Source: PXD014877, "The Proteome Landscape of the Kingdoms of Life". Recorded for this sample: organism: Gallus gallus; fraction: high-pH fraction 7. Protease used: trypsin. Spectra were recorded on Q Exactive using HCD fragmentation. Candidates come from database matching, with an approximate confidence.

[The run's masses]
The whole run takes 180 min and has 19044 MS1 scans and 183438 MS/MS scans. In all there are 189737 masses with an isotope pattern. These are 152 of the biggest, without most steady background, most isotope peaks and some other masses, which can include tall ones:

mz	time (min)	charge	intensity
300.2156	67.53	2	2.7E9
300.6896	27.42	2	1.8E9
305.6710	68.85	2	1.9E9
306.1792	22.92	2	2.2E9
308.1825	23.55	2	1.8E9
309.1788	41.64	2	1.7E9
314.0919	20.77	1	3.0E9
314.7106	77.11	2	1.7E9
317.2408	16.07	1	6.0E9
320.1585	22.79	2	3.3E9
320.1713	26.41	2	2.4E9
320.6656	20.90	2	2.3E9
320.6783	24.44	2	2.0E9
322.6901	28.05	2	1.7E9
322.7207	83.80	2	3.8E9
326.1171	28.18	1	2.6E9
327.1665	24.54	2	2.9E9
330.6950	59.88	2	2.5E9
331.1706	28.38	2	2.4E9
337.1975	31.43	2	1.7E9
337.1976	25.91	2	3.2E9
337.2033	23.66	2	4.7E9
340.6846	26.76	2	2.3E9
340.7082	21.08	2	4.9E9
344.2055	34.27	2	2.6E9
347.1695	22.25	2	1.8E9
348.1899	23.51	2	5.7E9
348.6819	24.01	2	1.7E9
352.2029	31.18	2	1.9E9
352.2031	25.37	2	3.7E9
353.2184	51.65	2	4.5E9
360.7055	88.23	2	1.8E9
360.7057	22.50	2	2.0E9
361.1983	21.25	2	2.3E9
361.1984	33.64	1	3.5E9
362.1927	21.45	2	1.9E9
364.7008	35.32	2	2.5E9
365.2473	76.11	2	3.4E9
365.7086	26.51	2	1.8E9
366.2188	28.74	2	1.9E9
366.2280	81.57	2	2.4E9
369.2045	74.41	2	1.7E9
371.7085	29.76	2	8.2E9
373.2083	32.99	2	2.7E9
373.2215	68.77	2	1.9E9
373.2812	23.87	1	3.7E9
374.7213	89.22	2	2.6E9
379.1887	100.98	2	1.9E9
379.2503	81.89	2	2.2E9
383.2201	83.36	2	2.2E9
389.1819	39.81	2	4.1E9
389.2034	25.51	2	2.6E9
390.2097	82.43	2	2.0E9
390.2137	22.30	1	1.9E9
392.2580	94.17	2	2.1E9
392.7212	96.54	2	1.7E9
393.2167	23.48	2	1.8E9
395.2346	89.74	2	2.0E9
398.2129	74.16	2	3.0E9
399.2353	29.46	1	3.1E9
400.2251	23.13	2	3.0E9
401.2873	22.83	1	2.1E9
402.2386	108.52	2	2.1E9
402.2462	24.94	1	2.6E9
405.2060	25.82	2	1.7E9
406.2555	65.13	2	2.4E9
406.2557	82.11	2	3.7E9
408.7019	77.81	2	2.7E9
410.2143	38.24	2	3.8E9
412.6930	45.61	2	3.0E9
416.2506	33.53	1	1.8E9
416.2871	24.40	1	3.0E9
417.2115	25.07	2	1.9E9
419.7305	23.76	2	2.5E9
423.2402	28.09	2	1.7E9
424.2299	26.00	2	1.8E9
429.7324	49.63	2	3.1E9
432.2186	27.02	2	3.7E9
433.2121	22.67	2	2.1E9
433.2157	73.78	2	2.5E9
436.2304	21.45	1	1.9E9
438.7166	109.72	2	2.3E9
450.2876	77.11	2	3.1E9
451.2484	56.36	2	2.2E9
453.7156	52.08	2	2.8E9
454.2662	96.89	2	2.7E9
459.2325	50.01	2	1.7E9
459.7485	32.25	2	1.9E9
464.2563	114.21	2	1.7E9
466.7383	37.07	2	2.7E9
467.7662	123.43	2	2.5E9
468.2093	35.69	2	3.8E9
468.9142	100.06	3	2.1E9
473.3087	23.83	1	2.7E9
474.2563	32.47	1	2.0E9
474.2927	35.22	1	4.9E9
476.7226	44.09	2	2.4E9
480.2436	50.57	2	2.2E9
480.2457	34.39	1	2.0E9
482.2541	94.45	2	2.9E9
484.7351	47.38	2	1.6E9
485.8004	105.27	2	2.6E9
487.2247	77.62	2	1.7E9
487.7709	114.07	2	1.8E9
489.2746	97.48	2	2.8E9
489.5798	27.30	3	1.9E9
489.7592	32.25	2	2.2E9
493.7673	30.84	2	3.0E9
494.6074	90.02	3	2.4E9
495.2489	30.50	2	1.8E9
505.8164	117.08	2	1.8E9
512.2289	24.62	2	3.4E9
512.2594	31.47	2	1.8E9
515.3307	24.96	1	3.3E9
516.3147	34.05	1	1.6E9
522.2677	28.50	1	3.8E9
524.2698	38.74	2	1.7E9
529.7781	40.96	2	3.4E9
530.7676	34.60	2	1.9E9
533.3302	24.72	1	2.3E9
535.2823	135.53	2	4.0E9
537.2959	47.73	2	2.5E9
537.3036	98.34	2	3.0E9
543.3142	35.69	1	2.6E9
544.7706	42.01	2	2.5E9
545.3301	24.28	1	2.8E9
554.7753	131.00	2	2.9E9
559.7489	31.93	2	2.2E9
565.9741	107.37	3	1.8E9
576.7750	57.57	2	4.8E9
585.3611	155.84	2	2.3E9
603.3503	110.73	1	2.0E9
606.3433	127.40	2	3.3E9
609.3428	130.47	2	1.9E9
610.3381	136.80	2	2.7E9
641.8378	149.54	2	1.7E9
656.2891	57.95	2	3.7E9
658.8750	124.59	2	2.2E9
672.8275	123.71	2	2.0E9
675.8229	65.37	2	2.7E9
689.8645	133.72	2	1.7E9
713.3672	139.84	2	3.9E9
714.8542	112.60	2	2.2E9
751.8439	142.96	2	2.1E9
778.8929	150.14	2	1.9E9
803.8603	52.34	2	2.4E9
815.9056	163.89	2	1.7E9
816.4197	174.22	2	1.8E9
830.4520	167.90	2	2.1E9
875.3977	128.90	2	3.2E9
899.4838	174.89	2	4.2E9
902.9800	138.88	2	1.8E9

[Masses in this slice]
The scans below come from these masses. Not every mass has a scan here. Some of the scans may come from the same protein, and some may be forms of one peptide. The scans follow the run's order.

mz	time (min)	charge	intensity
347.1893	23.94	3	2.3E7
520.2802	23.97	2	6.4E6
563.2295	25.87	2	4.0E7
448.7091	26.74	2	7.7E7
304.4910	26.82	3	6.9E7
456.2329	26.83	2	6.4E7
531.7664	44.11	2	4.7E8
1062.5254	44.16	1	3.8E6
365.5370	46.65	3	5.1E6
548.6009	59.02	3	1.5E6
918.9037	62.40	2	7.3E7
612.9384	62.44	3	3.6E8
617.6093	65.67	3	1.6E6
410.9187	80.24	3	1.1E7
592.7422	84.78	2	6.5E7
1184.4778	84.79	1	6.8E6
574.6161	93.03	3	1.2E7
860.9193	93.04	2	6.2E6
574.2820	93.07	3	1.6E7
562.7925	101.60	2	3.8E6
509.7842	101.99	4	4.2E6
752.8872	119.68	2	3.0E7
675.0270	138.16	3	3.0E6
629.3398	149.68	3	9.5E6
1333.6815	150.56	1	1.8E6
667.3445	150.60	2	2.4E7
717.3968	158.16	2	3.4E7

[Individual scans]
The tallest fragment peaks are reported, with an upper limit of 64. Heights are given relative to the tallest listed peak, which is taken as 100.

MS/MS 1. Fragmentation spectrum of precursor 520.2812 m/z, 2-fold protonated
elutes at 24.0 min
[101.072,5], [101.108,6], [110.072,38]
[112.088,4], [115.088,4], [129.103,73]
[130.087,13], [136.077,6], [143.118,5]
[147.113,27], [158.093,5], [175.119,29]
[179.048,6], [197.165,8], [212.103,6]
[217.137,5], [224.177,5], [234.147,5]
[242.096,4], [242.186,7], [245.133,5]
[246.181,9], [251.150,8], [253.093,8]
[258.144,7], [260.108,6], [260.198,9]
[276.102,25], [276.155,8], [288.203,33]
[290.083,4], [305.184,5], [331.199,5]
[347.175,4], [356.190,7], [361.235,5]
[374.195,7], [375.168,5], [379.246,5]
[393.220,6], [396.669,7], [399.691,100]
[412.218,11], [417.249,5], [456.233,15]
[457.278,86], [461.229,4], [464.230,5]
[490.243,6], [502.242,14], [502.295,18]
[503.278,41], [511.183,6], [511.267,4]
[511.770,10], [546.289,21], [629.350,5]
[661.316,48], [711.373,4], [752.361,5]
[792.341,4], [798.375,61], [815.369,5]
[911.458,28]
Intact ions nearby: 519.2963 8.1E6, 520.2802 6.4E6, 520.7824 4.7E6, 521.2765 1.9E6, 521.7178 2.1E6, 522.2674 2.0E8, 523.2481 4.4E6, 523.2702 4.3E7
Ranking:
1) KLHDEEIR, 99%
From: Vimentin (VIM, P09654)
Identified fragments: 101.108 is a1 | 110.072 is H immonium | 112.088 is R-NH3 immonium | 158.093 is y1-NH3 | 175.119 is y1 | 224.177 is b2-H2O | 242.186 is b2 | 251.150 is int(LH) | 253.093 is int(HD) | 288.203 is y2 | 361.235 is b3-H2O | 379.246 is b3 | 399.691 is y6^2+ | 417.249 is y3 | 456.233 is y7^2+ | 511.770 is p-NH3^2+ | 546.289 is y4 | 661.316 is y5 | 752.361 is b6 | 798.375 is y6 | 911.458 is y7

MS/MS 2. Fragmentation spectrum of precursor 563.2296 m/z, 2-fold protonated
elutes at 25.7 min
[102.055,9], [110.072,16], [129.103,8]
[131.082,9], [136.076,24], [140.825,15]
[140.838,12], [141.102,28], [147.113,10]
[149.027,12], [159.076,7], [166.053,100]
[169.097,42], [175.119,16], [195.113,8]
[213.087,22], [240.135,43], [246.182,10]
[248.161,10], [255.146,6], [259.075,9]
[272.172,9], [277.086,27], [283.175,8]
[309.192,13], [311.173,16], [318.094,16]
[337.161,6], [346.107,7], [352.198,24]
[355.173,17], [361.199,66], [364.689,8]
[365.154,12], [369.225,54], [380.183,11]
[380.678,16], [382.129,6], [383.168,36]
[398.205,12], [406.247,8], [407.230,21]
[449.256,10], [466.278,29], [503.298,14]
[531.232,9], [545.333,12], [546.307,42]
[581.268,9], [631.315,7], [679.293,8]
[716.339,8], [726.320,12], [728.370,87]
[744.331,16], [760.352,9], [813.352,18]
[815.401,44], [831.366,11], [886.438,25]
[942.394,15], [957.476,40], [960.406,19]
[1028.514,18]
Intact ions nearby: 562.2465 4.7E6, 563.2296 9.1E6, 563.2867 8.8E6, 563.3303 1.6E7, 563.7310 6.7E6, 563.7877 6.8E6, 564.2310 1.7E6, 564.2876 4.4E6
Ranking:
1) SASHPTYSEM[Oxidation], 99%
From: Histone H5 (P02259)
Identified fragments: 102.055 is E immonium | 110.072 is H immonium | 131.082 is a2 | 136.076 is Y immonium | 159.076 is b2 | 166.053 is y1 | 277.086 is y2-H2O | 355.173 is a4 | 365.154 is b4-H2O | 382.129 is y3 | 383.168 is b4 | 531.232 is p-CH4SO^2+ | 581.268 is b6 | 679.293 is y6-CH4SO | 716.339 is a7 | 726.320 is b7-H2O | 744.331 is b7 | 813.352 is b8-H2O | 831.366 is b8 | 942.394 is b9-H2O | 960.406 is b9

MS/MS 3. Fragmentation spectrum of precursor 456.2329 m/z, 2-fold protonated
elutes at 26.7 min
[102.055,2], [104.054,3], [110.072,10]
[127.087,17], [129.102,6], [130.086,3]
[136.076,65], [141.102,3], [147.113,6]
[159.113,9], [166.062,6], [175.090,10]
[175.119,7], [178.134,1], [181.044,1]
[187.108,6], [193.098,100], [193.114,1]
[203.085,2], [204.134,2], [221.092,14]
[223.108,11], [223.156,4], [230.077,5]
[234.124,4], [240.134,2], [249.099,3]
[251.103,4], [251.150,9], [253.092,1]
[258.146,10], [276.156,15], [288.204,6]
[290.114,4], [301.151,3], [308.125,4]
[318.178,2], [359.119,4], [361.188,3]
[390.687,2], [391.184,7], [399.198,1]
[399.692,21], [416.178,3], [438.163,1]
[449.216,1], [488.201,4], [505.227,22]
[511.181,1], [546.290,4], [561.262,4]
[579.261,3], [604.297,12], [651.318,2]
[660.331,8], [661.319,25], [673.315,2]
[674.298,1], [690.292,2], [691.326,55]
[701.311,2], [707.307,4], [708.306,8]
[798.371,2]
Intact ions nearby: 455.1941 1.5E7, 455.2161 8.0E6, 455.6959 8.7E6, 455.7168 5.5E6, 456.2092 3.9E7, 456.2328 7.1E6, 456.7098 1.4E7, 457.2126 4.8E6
Relative to scan 1, this peptide measures about 128.10 Da lighter. The peaks in common include that scan's y1, y2, y4, y5, y6 and y6^2+. Shifted by that mass: scan 1's b3 to 251.150 (b2 here).
Ranking:
1) LHDEEIR, 95%
From: Vimentin (VIM, P09654)
Identified fragments: 102.055 is E immonium | 110.072 is H immonium | 175.119 is y1 | 223.156 is a2 | 251.150 is b2 | 288.204 is y2 | 390.687 is y6-H2O^2+ | 391.184 is y6-NH3^2+ | 399.692 is y6^2+ | 546.290 is y4 | 661.319 is y5 | 798.371 is y6

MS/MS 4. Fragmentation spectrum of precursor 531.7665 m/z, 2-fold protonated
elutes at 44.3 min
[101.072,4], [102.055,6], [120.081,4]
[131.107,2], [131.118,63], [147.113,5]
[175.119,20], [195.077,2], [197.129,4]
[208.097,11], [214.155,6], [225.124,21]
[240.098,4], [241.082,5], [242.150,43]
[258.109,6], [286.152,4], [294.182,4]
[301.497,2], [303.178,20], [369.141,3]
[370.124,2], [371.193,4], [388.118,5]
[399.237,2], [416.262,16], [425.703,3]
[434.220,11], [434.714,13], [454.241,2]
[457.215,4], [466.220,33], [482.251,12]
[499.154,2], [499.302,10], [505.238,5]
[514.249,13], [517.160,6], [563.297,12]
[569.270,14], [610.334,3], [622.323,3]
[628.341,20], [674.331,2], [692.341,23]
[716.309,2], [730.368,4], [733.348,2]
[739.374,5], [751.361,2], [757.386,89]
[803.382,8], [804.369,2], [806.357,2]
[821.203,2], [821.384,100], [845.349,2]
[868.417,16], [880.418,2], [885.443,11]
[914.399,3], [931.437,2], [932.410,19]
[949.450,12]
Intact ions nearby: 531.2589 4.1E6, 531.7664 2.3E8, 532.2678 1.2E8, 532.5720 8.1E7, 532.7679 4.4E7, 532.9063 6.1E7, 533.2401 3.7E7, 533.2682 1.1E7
Ranking:
1) LQEEM[Oxidation]LQR, 99%
From: Vimentin (VIM, P09654)
Identified fragments: 101.072 is Q immonium | 102.055 is E immonium | 175.119 is y1 | 214.155 is a2 | 225.124 is b2-NH3 | 240.098 is int(QE-H2O) | 242.150 is b2 | 258.109 is int(QE) | 286.152 is y2-NH3 | 303.178 is y2 | 371.193 is b3 | 399.237 is y3-NH3 | 416.262 is y3 | 466.220 is y7-H2O^2+ | 499.302 is y4-CH4SO | 563.297 is y4 | 628.341 is y5-CH4SO | 674.331 is y5-H2O | 692.341 is y5 | 757.386 is y6-CH4SO | 821.384 is y6 | 885.443 is y7-CH4SO | 931.437 is y7-H2O | 932.410 is y7-NH3 | 949.450 is y7
Likely co-fragmented peptide: RPAEDM[Oxidation]EEEQAFK, 3+, precursor 532.57. Ions: 147.113 is y1 | 294.182 is y2 | 454.241 is b4 | 569.270 is b5 | 622.323 is y5 | 716.309 is b6 | 751.361 is y6 | 845.349 is b7

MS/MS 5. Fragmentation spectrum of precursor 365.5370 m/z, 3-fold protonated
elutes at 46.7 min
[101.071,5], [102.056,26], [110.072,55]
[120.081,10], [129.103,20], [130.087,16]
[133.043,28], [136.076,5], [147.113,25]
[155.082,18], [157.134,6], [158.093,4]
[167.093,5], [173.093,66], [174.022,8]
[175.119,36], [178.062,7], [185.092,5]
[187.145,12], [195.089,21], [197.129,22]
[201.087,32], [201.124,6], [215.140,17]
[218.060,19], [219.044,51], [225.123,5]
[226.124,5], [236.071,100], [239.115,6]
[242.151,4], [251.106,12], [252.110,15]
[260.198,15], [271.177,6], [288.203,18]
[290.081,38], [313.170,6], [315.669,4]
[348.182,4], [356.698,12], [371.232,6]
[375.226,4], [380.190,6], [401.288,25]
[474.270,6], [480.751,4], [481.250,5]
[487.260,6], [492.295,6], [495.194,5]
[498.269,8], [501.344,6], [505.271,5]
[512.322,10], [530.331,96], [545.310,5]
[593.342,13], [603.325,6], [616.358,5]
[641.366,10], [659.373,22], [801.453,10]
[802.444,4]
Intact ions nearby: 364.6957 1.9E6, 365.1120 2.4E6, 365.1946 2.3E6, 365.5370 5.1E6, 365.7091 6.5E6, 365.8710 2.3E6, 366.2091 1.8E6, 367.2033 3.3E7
Ranking:
1) VGHNADLQIK, 99%
From: Histone H5 (P02259)
Identified fragments: 101.071 is Q immonium | 110.072 is H immonium | 129.103 is a2 | 130.087 is y1-NH3 | 147.113 is y1 | 260.198 is y2 | 371.232 is y3-NH3 | 498.269 is y9^2+ | 501.344 is y4 | 616.358 is y5 | 801.453 is y7

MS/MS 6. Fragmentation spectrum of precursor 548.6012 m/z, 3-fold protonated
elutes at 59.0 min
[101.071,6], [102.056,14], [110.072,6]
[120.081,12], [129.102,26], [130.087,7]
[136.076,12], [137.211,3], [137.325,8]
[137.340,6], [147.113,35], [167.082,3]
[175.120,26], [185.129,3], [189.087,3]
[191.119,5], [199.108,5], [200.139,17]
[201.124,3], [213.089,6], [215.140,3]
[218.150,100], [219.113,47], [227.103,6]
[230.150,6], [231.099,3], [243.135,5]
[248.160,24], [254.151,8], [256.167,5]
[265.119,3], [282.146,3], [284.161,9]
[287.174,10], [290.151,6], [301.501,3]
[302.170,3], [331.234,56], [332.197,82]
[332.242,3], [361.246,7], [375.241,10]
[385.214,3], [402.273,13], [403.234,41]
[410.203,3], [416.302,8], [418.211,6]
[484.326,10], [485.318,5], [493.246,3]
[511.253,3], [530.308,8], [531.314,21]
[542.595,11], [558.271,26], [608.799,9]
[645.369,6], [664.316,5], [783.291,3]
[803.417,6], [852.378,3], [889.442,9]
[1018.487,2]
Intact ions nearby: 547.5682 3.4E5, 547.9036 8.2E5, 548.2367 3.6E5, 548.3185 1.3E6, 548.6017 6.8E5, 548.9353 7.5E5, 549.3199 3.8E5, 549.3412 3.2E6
Ranking:
1) QGIETPEDQ[Deamidated]NDLRK, 90%
2) QGIETPEDQN[Deamidated]DLRK, 5%
The doubt is over which residue is modified.
From: Splicing factor 1 (SF1, Q15637, Homo sapiens)
Identified fragments (top candidate): 101.071 is a1 | 102.056 is E immonium | 129.102 is y1-H2O | 130.087 is y1-NH3 | 147.113 is y1 | 200.139 is y3-NH3^2+ | 282.146 is b3-NH3 | 410.203 is b4-H2O | 416.302 is y3 | 511.253 is b5-H2O | 542.595 is p-H2O^3+ | 558.271 is y9^2+ | 608.799 is y10^2+ | 645.369 is y5 | 664.316 is y11-H2O^2+ | 852.378 is b8-H2O | 889.442 is y7 | 1018.487 is y8

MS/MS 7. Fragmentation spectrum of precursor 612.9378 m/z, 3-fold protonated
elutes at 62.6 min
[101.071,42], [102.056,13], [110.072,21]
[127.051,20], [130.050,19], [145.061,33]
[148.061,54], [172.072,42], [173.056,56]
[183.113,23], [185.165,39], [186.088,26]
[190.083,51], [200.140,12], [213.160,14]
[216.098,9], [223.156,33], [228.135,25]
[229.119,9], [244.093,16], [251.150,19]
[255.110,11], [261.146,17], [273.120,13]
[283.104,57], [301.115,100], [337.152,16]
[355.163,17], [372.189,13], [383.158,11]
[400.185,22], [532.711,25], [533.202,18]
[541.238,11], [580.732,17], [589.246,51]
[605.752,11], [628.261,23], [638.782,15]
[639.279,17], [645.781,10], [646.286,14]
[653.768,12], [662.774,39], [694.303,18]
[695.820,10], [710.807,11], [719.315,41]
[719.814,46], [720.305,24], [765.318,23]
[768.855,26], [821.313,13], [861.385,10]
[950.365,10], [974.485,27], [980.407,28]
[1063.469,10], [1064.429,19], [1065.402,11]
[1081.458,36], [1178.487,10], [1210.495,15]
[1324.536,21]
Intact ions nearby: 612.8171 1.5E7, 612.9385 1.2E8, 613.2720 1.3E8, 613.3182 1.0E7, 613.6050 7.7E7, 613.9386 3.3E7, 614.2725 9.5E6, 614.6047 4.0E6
Ranking:
1) DGQVINETSQHHDDLE, 99%
From: Vimentin (VIM, P09654)
Identified fragments: 101.071 is Q immonium | 102.056 is E immonium | 110.072 is H immonium | 130.050 is y1-H2O | 145.061 is a2 | 148.061 is y1 | 173.056 is b2 | 185.165 is int(VI-CO) | 186.088 is int(GQ) | 200.140 is int(QV-CO) | 213.160 is int(VI) | 216.098 is int(SQ) | 228.135 is int(QV) | 229.119 is int(DL) | 244.093 is int(NE) | 261.146 is y2 | 273.120 is a3 | 283.104 is b3-H2O | 301.115 is b3 | 372.189 is a4 | 383.158 is y6^2+ | 400.185 is b4 | 532.711 is y9-NH3^2+ | 541.238 is y9^2+ | 605.752 is y10^2+ | 628.261 is y5 | 653.768 is y11-H2O^2+ | 662.774 is y11^2+ | 710.807 is y12-NH3^2+ | 719.315 is y12^2+ | 719.814 is y12^2+ isotope | 765.318 is y6 | 768.855 is y13^2+ | 861.385 is y15^2+ | 980.407 is y8 | 1064.429 is y9-NH3 | 1081.458 is y9 | 1210.495 is y10 | 1324.536 is y11

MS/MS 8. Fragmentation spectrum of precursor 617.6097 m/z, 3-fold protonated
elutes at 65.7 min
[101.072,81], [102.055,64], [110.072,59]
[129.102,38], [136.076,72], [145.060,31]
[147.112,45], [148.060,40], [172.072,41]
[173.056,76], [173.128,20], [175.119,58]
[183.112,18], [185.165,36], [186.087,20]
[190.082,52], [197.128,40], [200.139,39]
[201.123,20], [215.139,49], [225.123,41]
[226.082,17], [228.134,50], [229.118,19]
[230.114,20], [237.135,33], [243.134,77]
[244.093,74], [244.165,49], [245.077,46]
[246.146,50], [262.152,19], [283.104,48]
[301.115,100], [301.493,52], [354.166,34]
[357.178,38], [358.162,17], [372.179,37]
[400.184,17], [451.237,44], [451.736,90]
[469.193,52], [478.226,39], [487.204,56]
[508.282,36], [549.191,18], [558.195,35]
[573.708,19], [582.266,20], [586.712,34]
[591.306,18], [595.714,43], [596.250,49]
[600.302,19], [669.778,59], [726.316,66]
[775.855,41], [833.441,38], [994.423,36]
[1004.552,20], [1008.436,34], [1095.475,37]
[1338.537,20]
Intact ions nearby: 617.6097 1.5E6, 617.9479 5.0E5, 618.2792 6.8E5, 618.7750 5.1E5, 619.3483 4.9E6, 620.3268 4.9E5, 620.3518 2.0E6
Ranking: unknown

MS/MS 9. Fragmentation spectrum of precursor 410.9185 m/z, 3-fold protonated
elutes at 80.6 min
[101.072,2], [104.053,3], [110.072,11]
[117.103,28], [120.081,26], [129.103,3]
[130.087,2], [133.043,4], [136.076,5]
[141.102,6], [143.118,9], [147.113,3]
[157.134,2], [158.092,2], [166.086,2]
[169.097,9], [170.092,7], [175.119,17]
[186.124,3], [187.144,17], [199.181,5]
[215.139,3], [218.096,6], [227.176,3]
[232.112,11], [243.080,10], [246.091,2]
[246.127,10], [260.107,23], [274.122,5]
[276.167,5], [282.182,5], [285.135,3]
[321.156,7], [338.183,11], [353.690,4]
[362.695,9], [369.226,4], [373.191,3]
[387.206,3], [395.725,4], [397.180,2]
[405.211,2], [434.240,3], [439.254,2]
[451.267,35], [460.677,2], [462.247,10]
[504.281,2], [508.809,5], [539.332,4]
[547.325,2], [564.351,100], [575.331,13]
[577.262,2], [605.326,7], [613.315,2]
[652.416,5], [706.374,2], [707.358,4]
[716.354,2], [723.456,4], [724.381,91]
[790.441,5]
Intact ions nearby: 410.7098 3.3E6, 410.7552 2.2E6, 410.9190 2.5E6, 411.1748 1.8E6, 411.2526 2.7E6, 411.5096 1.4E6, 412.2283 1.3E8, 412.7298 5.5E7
Ranking:
1) TLLIK[Carbamidomethyl]TVETR, 40%
From: Vimentin (VIM, P09654), if the peptide is right
Identified fragments: 158.092 is y1-NH3 | 175.119 is y1 | 187.144 is a2 | 215.139 is b2 | 276.167 is y2 | 395.725 is y6^2+ | 405.211 is y3 | 504.281 is y4 | 508.809 is y8^2+ | 605.326 is y5 | 790.441 is y6

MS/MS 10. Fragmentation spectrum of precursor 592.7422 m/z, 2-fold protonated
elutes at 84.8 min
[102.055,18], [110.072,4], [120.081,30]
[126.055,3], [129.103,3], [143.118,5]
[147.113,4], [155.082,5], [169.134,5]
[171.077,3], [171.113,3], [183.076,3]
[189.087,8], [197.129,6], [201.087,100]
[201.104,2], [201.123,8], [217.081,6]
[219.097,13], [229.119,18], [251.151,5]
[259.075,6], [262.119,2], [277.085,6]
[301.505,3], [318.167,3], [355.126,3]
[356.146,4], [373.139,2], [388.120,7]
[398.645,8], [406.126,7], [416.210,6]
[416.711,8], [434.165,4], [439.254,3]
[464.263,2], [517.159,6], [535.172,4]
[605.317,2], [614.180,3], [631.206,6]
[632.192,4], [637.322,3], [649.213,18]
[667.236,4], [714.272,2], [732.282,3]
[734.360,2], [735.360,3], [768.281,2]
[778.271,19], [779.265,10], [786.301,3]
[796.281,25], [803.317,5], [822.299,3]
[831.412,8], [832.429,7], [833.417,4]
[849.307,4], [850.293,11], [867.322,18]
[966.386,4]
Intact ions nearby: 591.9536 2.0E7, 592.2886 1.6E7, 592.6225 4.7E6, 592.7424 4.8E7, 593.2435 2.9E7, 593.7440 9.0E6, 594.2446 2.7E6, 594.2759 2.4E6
Ranking:
1) EM[Oxidation]EENFAVEA, 99%
From: Vimentin (VIM, P09654)
Identified fragments: 102.055 is a1 | 120.081 is F immonium | 143.118 is int(AV-CO) | 171.113 is int(AV) | 201.087 is y2-H2O | 201.123 is int(VE-CO) | 219.097 is y2 | 229.119 is int(VE) | 259.075 is b2-H2O | 262.119 is int(NF) | 277.085 is b2 | 318.167 is y3 | 388.120 is b3-H2O | 406.126 is b3 | 517.159 is b4-H2O | 535.172 is b4 | 631.206 is b5-H2O | 632.192 is b5-NH3 | 649.213 is b5 | 732.282 is b6-CH4SO | 778.271 is b6-H2O | 779.265 is b6-NH3 | 796.281 is b6 | 803.317 is b7-CH4SO | 849.307 is b7-H2O | 850.293 is b7-NH3 | 867.322 is b7 | 966.386 is b8

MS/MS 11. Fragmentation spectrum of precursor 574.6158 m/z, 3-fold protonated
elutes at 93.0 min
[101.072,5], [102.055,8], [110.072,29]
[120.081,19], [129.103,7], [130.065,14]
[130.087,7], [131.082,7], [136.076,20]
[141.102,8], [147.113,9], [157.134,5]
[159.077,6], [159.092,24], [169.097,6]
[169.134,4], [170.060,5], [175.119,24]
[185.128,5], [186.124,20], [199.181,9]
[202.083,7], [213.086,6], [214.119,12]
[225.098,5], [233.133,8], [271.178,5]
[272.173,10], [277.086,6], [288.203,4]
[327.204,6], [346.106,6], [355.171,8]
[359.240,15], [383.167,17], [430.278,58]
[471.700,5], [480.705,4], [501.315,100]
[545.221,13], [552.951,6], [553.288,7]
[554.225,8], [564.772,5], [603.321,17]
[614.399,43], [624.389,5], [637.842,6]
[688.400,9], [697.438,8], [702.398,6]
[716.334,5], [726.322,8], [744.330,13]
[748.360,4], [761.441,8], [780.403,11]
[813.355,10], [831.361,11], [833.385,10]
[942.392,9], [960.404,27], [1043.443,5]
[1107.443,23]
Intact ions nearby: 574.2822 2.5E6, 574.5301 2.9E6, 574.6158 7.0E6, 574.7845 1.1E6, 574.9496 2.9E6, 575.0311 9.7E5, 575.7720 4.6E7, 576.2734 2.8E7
Ranking:
1) SASHPTYSEM[Oxidation]IAAAIR selected as M+1, 99%
From: Histone H5 (P02259)
Identified fragments: 102.055 is E immonium | 110.072 is H immonium | 131.082 is a2 | 136.076 is Y immonium | 157.134 is int(IA-CO) | 159.077 is b2 | 175.119 is y1 | 185.128 is int(IA) | 214.119 is int(AAA) | 225.098 is int(SH) | 271.178 is y2-NH3 | 277.086 is int(EM[Oxidation]) | 288.203 is y2 | 327.204 is int(IAAA) | 355.171 is a4 | 359.240 is y3 | 383.167 is b4 | 430.278 is y4 | 471.700 is b9-H2O^2+ | 480.705 is b9^2+ | 501.315 is y5 | 545.221 is b10-H2O^2+ | 552.951 is p-CH4SO^3+ | 553.288 is p-CH4SO^3+ isotope | 554.225 is b10^2+ | 614.399 is y6 | 697.438 is y7-CH4SO | 716.334 is a7 | 726.322 is b7-H2O | 744.330 is b7 | 761.441 is y7 | 813.355 is b8-H2O | 831.361 is b8 | 942.392 is b9-H2O | 960.404 is b9 | 1043.443 is b10-CH4SO | 1107.443 is b10

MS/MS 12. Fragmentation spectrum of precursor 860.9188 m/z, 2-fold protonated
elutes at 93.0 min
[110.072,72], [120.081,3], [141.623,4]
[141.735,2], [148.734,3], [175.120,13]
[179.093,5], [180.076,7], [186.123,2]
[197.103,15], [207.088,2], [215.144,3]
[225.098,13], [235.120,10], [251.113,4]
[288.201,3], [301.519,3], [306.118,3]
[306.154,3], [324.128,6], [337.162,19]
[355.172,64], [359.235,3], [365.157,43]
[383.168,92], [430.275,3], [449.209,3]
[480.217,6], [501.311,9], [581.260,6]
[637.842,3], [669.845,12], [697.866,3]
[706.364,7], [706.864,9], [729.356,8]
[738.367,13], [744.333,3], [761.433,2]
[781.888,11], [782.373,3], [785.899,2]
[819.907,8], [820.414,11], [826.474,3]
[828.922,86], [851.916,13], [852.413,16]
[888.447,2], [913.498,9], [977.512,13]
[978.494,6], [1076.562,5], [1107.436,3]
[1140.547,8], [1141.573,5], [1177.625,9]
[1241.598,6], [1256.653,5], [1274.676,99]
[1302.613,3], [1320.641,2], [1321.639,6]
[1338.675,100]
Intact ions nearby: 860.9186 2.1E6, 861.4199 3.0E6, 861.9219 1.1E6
Against scan 2, this peptide measures about 595.38 Da heavier. Shared peaks include that scan's b4, b6 and b7. Moved by the same mass: scan 2's y1 to 761.433 (y7 here), y3 to 977.512 (y9 here).
Ranking:
1) SASHPTYSEM[Oxidation]IAAAIR, 99%
From: Histone H5 (P02259)
Identified fragments: 110.072 is H immonium | 175.120 is y1 | 197.103 is int(SH-CO) | 207.088 is int(SH-H2O) | 225.098 is int(SH) | 235.120 is int(HP) | 288.201 is y2 | 355.172 is a4 | 359.235 is y3 | 365.157 is b4-H2O | 383.168 is b4 | 430.275 is y4 | 480.217 is b5 | 501.311 is y5 | 581.260 is b6 | 637.842 is y12-CH4SO^2+ | 669.845 is y12^2+ | 706.364 is y13-CH4SO^2+ | 706.864 is y13-CH4SO^2+ isotope | 729.356 is y13-H2O^2+ | 738.367 is y13^2+ | 744.333 is b7 | 761.433 is y7 | 781.888 is y14^2+ | 826.474 is y8-CH4SO | 828.922 is p-CH4SO^2+ | 851.916 is p-H2O^2+ | 852.413 is p-NH3^2+ | 977.512 is y9 | 1076.562 is y10-CH4SO | 1107.436 is b10 | 1241.598 is y11 | 1274.676 is y12-CH4SO | 1320.641 is y12-H2O | 1321.639 is y12-NH3 | 1338.675 is y12

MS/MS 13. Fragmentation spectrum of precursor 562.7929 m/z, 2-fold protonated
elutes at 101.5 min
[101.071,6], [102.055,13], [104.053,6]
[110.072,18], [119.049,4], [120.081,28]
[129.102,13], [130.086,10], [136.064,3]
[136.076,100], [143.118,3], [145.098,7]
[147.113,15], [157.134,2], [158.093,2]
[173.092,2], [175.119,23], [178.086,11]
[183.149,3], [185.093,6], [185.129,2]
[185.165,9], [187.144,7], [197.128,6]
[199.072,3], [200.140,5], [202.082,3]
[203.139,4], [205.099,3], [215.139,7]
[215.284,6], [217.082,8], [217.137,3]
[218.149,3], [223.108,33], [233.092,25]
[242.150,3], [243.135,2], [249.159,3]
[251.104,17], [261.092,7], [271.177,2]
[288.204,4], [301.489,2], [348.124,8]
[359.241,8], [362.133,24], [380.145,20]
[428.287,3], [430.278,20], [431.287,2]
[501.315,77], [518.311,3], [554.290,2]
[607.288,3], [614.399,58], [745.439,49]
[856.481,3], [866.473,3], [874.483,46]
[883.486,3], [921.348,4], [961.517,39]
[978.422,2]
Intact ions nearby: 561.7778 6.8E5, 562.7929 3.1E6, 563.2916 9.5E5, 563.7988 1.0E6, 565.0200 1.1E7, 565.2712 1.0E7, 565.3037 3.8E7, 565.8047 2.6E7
Relative to scan 12, the neutral mass is about 596.25 Da lighter. Recurring here: that scan's y1, y2, y3, y4 and y5.
Ranking:
1) YSEMIAAAIR, 99%
From: Histone H5 (P02259)
Identified fragments: 102.055 is E immonium | 104.053 is M immonium | 136.076 is Y immonium | 157.134 is int(IA-CO) | 158.093 is y1-NH3 | 175.119 is y1 | 185.129 is int(IA) | 199.072 is int(SE-H2O) | 217.082 is int(SE) | 223.108 is a2 | 233.092 is b2-H2O | 251.104 is b2 | 261.092 is int(EM) | 271.177 is y2-NH3 | 288.204 is y2 | 348.124 is int(SEM) | 359.241 is y3 | 362.133 is b3-H2O | 380.145 is b3 | 430.278 is y4 | 501.315 is y5 | 614.399 is y6 | 745.439 is y7 | 856.481 is y8-H2O | 874.483 is y8 | 961.517 is y9

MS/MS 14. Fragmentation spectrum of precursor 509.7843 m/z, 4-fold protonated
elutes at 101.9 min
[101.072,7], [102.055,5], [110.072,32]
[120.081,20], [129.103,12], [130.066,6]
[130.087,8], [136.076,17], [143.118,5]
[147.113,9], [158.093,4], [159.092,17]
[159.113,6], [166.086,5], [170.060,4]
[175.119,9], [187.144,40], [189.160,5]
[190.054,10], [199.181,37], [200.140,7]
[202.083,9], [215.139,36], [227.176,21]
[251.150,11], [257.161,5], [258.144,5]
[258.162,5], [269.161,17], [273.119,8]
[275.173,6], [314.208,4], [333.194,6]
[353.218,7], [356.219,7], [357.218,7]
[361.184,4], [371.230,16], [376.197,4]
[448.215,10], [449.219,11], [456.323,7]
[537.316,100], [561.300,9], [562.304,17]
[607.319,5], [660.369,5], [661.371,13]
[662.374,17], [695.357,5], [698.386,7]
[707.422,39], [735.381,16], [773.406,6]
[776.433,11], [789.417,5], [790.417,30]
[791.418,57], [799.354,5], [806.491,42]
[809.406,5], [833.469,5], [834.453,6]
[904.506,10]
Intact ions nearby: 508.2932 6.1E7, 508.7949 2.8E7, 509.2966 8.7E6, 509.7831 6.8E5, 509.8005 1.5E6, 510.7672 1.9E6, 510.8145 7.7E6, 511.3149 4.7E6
Ranking: none found

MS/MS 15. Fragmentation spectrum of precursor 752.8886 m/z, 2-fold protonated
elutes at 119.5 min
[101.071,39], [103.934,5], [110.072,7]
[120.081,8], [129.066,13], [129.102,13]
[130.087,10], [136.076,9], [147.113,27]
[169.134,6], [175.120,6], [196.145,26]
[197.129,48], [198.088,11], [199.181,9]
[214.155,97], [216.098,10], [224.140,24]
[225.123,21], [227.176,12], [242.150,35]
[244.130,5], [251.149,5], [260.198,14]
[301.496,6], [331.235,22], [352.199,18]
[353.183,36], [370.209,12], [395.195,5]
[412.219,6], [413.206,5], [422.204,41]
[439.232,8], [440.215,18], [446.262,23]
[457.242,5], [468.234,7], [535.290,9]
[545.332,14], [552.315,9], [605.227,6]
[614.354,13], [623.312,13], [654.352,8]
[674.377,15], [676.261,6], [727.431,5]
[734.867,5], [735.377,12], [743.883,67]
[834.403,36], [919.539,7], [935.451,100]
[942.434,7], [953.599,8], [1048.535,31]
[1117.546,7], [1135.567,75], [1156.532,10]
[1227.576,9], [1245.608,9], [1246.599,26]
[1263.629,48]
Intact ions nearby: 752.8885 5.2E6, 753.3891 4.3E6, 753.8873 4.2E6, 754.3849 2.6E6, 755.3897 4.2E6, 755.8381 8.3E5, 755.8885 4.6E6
Ranking:
1) QIQSLTC[Carbamidomethyl]EVDALK, 99%
From: Vimentin (VIM, P09654)
Identified fragments: 101.071 is a1 | 129.102 is y1-H2O | 130.087 is y1-NH3 | 147.113 is y1 | 198.088 is int(QS-H2O) | 214.155 is a2 | 216.098 is int(QS) | 224.140 is b2-H2O | 225.123 is b2-NH3 | 242.150 is b2 | 260.198 is y2 | 331.235 is y3 | 352.199 is b3-H2O | 353.183 is b3-NH3 | 370.209 is b3 | 439.232 is b4-H2O | 440.215 is b4-NH3 | 446.262 is y4 | 457.242 is b4 | 468.234 is y8^2+ | 545.332 is y5 | 552.315 is b5-H2O | 623.312 is y11-H2O^2+ | 654.352 is b6-NH3 | 674.377 is y6 | 743.883 is p-H2O^2+ | 834.403 is y7 | 935.451 is y8 | 942.434 is b8-H2O | 1048.535 is y9 | 1135.567 is y10 | 1156.532 is b10-H2O | 1227.576 is b11-H2O | 1245.608 is y11-H2O | 1246.599 is y11-NH3 | 1263.629 is y11

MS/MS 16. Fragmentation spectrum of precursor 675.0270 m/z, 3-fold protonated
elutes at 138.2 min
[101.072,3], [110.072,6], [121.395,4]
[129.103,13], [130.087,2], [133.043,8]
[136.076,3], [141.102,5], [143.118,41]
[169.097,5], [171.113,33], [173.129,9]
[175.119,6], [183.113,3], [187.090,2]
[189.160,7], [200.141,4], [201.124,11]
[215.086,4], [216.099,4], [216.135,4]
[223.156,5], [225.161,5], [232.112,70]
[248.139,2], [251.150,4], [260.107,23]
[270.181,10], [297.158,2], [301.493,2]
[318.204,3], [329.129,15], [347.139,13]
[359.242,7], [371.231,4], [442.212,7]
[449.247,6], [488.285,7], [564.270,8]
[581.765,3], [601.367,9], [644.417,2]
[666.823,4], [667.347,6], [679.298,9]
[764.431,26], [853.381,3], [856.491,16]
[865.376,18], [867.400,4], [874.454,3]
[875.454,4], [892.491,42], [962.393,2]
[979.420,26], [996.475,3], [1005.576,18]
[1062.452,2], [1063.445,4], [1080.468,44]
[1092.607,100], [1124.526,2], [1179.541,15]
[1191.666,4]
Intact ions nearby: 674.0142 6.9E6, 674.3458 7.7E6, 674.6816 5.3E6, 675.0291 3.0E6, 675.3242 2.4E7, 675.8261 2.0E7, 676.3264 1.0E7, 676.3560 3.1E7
Ranking:
1) HIQIDMDVSKPDLTAALR, 35%
From: Vimentin (VIM, P09654), if the peptide is right
Identified fragments: 101.072 is Q immonium | 110.072 is H immonium | 175.119 is y1 | 223.156 is a2 | 251.150 is b2 | 359.242 is y3 | 644.417 is y6 | 853.381 is b7 | 856.491 is y8

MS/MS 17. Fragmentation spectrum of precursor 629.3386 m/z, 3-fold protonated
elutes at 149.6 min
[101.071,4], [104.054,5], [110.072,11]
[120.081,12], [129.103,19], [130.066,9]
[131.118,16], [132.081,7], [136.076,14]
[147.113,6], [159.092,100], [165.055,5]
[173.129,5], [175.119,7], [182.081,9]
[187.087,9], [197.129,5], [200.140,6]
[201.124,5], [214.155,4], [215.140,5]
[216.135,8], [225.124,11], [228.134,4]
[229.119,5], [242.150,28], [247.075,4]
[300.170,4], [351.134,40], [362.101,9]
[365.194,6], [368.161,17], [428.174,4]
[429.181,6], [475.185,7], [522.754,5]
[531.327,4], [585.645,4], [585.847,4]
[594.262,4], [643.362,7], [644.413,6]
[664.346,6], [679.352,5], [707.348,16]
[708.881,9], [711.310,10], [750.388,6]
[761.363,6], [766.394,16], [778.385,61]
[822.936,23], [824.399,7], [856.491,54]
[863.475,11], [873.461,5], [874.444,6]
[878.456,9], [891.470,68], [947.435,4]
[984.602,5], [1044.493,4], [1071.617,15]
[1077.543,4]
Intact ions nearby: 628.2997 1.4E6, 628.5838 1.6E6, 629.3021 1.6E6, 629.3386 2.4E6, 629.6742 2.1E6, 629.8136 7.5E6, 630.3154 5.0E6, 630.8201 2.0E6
Ranking:
1) IQIDMDVSKPDLTAALR, 99%
From: Vimentin (VIM, P09654)
Identified fragments: 101.071 is Q immonium | 104.054 is M immonium | 175.119 is y1 | 214.155 is a2 | 225.124 is b2-NH3 | 242.150 is b2 | 362.101 is int(DMD) | 475.185 is int(IDMD) | 531.327 is y5 | 585.847 is y11^2+ | 643.362 is y12^2+ | 644.413 is y6 | 708.881 is y13^2+ | 766.394 is y14^2+ | 822.936 is y15^2+ | 856.491 is y8 | 878.456 is y16-NH3^2+ | 1071.617 is y10

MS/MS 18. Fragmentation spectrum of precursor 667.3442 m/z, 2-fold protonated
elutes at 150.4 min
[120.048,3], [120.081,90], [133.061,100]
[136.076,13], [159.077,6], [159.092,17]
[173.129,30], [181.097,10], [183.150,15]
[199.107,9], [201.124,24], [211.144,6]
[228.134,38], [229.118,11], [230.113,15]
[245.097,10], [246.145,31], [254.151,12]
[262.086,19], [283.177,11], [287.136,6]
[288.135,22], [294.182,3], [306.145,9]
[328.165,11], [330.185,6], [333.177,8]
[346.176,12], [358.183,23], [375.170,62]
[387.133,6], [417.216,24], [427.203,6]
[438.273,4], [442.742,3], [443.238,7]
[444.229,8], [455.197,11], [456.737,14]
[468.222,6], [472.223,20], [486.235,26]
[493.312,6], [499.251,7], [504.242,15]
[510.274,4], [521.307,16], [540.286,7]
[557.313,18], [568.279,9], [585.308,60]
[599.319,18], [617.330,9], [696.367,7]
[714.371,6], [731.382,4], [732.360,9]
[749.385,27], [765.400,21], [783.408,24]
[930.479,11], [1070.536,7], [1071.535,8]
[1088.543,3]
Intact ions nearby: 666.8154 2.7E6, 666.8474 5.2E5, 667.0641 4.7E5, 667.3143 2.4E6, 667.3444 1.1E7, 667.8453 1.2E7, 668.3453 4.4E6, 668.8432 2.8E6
Ranking:
1) INM[Oxidation]PIPTFASLN, 99%
From: Vimentin (VIM, P09654)
Identified fragments: 120.081 is F immonium | 133.061 is y1 | 159.077 is int(AS) | 173.129 is int(SL-CO) | 181.097 is int(PT-H2O) | 183.150 is int(PI-CO) | 199.107 is int(PT) | 201.124 is int(SL) | 211.144 is int(PI) | 228.134 is b2 | 229.118 is y2-NH3 | 245.097 is int(M[Oxidation]P) | 246.145 is y2 | 262.086 is int(NM[Oxidation]) | 288.135 is int(FAS-H2O) | 306.145 is int(FAS) | 328.165 is int(PTF-H2O) | 333.177 is y3 | 346.176 is int(PTF) | 358.183 is int(M[Oxidation]PI) | 375.170 is b3 | 417.216 is int(PTFA) | 444.229 is a4 | 455.197 is b4-NH3 | 472.223 is b4 | 504.242 is int(PTFAS) | 521.307 is b5-CH4SO | 557.313 is a5 | 568.279 is b5-NH3 | 585.308 is b5 | 617.330 is int(PTFASL) | 732.360 is y7-NH3 | 749.385 is y7 | 765.400 is b7-H2O | 783.408 is b7 | 930.479 is b8 | 1070.536 is b10-H2O | 1071.535 is b10-H2O isotope | 1088.543 is b10

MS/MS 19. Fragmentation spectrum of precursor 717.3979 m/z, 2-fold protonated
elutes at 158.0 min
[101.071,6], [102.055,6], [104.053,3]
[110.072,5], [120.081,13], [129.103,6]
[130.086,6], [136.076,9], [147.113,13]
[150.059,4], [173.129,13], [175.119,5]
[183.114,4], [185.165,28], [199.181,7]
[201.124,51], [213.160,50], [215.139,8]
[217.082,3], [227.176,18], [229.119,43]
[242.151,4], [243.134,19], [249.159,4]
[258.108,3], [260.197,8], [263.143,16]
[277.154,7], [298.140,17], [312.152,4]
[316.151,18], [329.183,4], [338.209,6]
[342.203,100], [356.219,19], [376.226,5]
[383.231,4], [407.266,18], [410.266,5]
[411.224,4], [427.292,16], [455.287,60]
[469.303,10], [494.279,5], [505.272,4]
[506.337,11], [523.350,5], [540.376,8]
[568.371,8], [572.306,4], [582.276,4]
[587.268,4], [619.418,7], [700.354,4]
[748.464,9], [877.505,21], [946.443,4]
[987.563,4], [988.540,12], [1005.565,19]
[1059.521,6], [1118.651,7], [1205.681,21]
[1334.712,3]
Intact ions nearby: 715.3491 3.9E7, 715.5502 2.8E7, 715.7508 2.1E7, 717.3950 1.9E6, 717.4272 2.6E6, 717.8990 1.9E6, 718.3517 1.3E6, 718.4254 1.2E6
Ranking:
1) VESLQEEIVFLK, 99%
From: Vimentin (VIM, P09654)
Identified fragments: 101.071 is Q immonium | 102.055 is E immonium | 120.081 is F immonium | 129.103 is y1-H2O | 130.086 is y1-NH3 | 147.113 is y1 | 201.124 is a2 | 229.119 is b2 | 260.197 is y2 | 298.140 is b3-H2O | 316.151 is b3 | 329.183 is int(SLQ) | 342.203 is int(EIV) | 407.266 is y3 | 411.224 is b4-H2O | 494.279 is y8-H2O^2+ | 506.337 is y4 | 619.418 is y5 | 748.464 is y6 | 877.505 is y7 | 988.540 is y8-NH3 | 1005.565 is y8 | 1118.651 is y9 | 1205.681 is y10 | 1334.712 is y11

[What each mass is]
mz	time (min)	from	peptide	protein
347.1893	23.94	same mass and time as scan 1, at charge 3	KLHDEEIR	VIM
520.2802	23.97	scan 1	KLHDEEIR	VIM
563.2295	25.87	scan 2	SASHPTYSEM[Oxidation]	Histone H5 (P02259)
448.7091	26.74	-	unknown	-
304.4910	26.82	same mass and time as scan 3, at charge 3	LHDEEIR	VIM
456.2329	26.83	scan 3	LHDEEIR	VIM
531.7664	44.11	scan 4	LQEEM[Oxidation]LQR	VIM
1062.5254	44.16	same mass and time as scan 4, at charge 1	LQEEM[Oxidation]LQR	VIM
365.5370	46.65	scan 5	VGHNADLQIK	Histone H5 (P02259)
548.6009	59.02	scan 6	QGIETPEDQ[Deamidated]NDLRK (site uncertain)	SF1
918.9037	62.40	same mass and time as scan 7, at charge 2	DGQVINETSQHHDDLE	VIM
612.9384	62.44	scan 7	DGQVINETSQHHDDLE	VIM
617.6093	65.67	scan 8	unknown	-
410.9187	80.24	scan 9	TLLIK[Carbamidomethyl]TVETR (only a guess)	VIM, if the peptide is right
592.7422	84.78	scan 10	EM[Oxidation]EENFAVEA	VIM
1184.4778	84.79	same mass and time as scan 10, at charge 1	EM[Oxidation]EENFAVEA	VIM
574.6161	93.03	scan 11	SASHPTYSEM[Oxidation]IAAAIR selected as M+1	Histone H5 (P02259)
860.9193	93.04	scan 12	SASHPTYSEM[Oxidation]IAAAIR	Histone H5 (P02259)
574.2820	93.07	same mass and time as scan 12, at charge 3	SASHPTYSEM[Oxidation]IAAAIR	Histone H5 (P02259)
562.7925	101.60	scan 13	YSEMIAAAIR	Histone H5 (P02259)
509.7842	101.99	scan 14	unknown	-
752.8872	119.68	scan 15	QIQSLTC[Carbamidomethyl]EVDALK	VIM
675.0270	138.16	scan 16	HIQIDMDVSKPDLTAALR (only a guess)	VIM, if the peptide is right
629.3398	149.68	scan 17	IQIDMDVSKPDLTAALR	VIM
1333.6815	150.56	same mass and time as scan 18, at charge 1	INM[Oxidation]PIPTFASLN	VIM
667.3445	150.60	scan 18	INM[Oxidation]PIPTFASLN	VIM
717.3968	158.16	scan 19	VESLQEEIVFLK	VIM

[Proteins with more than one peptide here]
- Scans 1, 3, 4, 7, 10, 15, 17, 18 and 19: 9 peptides of Vimentin (VIM, P09654). These scans cover residues 183-190, 218-237, 248-264, 316-328, 340-349, 405-416 and 445-460 of its 460 residues. Scans 9 and 16 may belong here too.
- Scans 2, 5, 11, 12 and 13: 4 peptides of Histone H5 (P02259). These scans cover residues 23-38 and 61-70 of its 190 residues.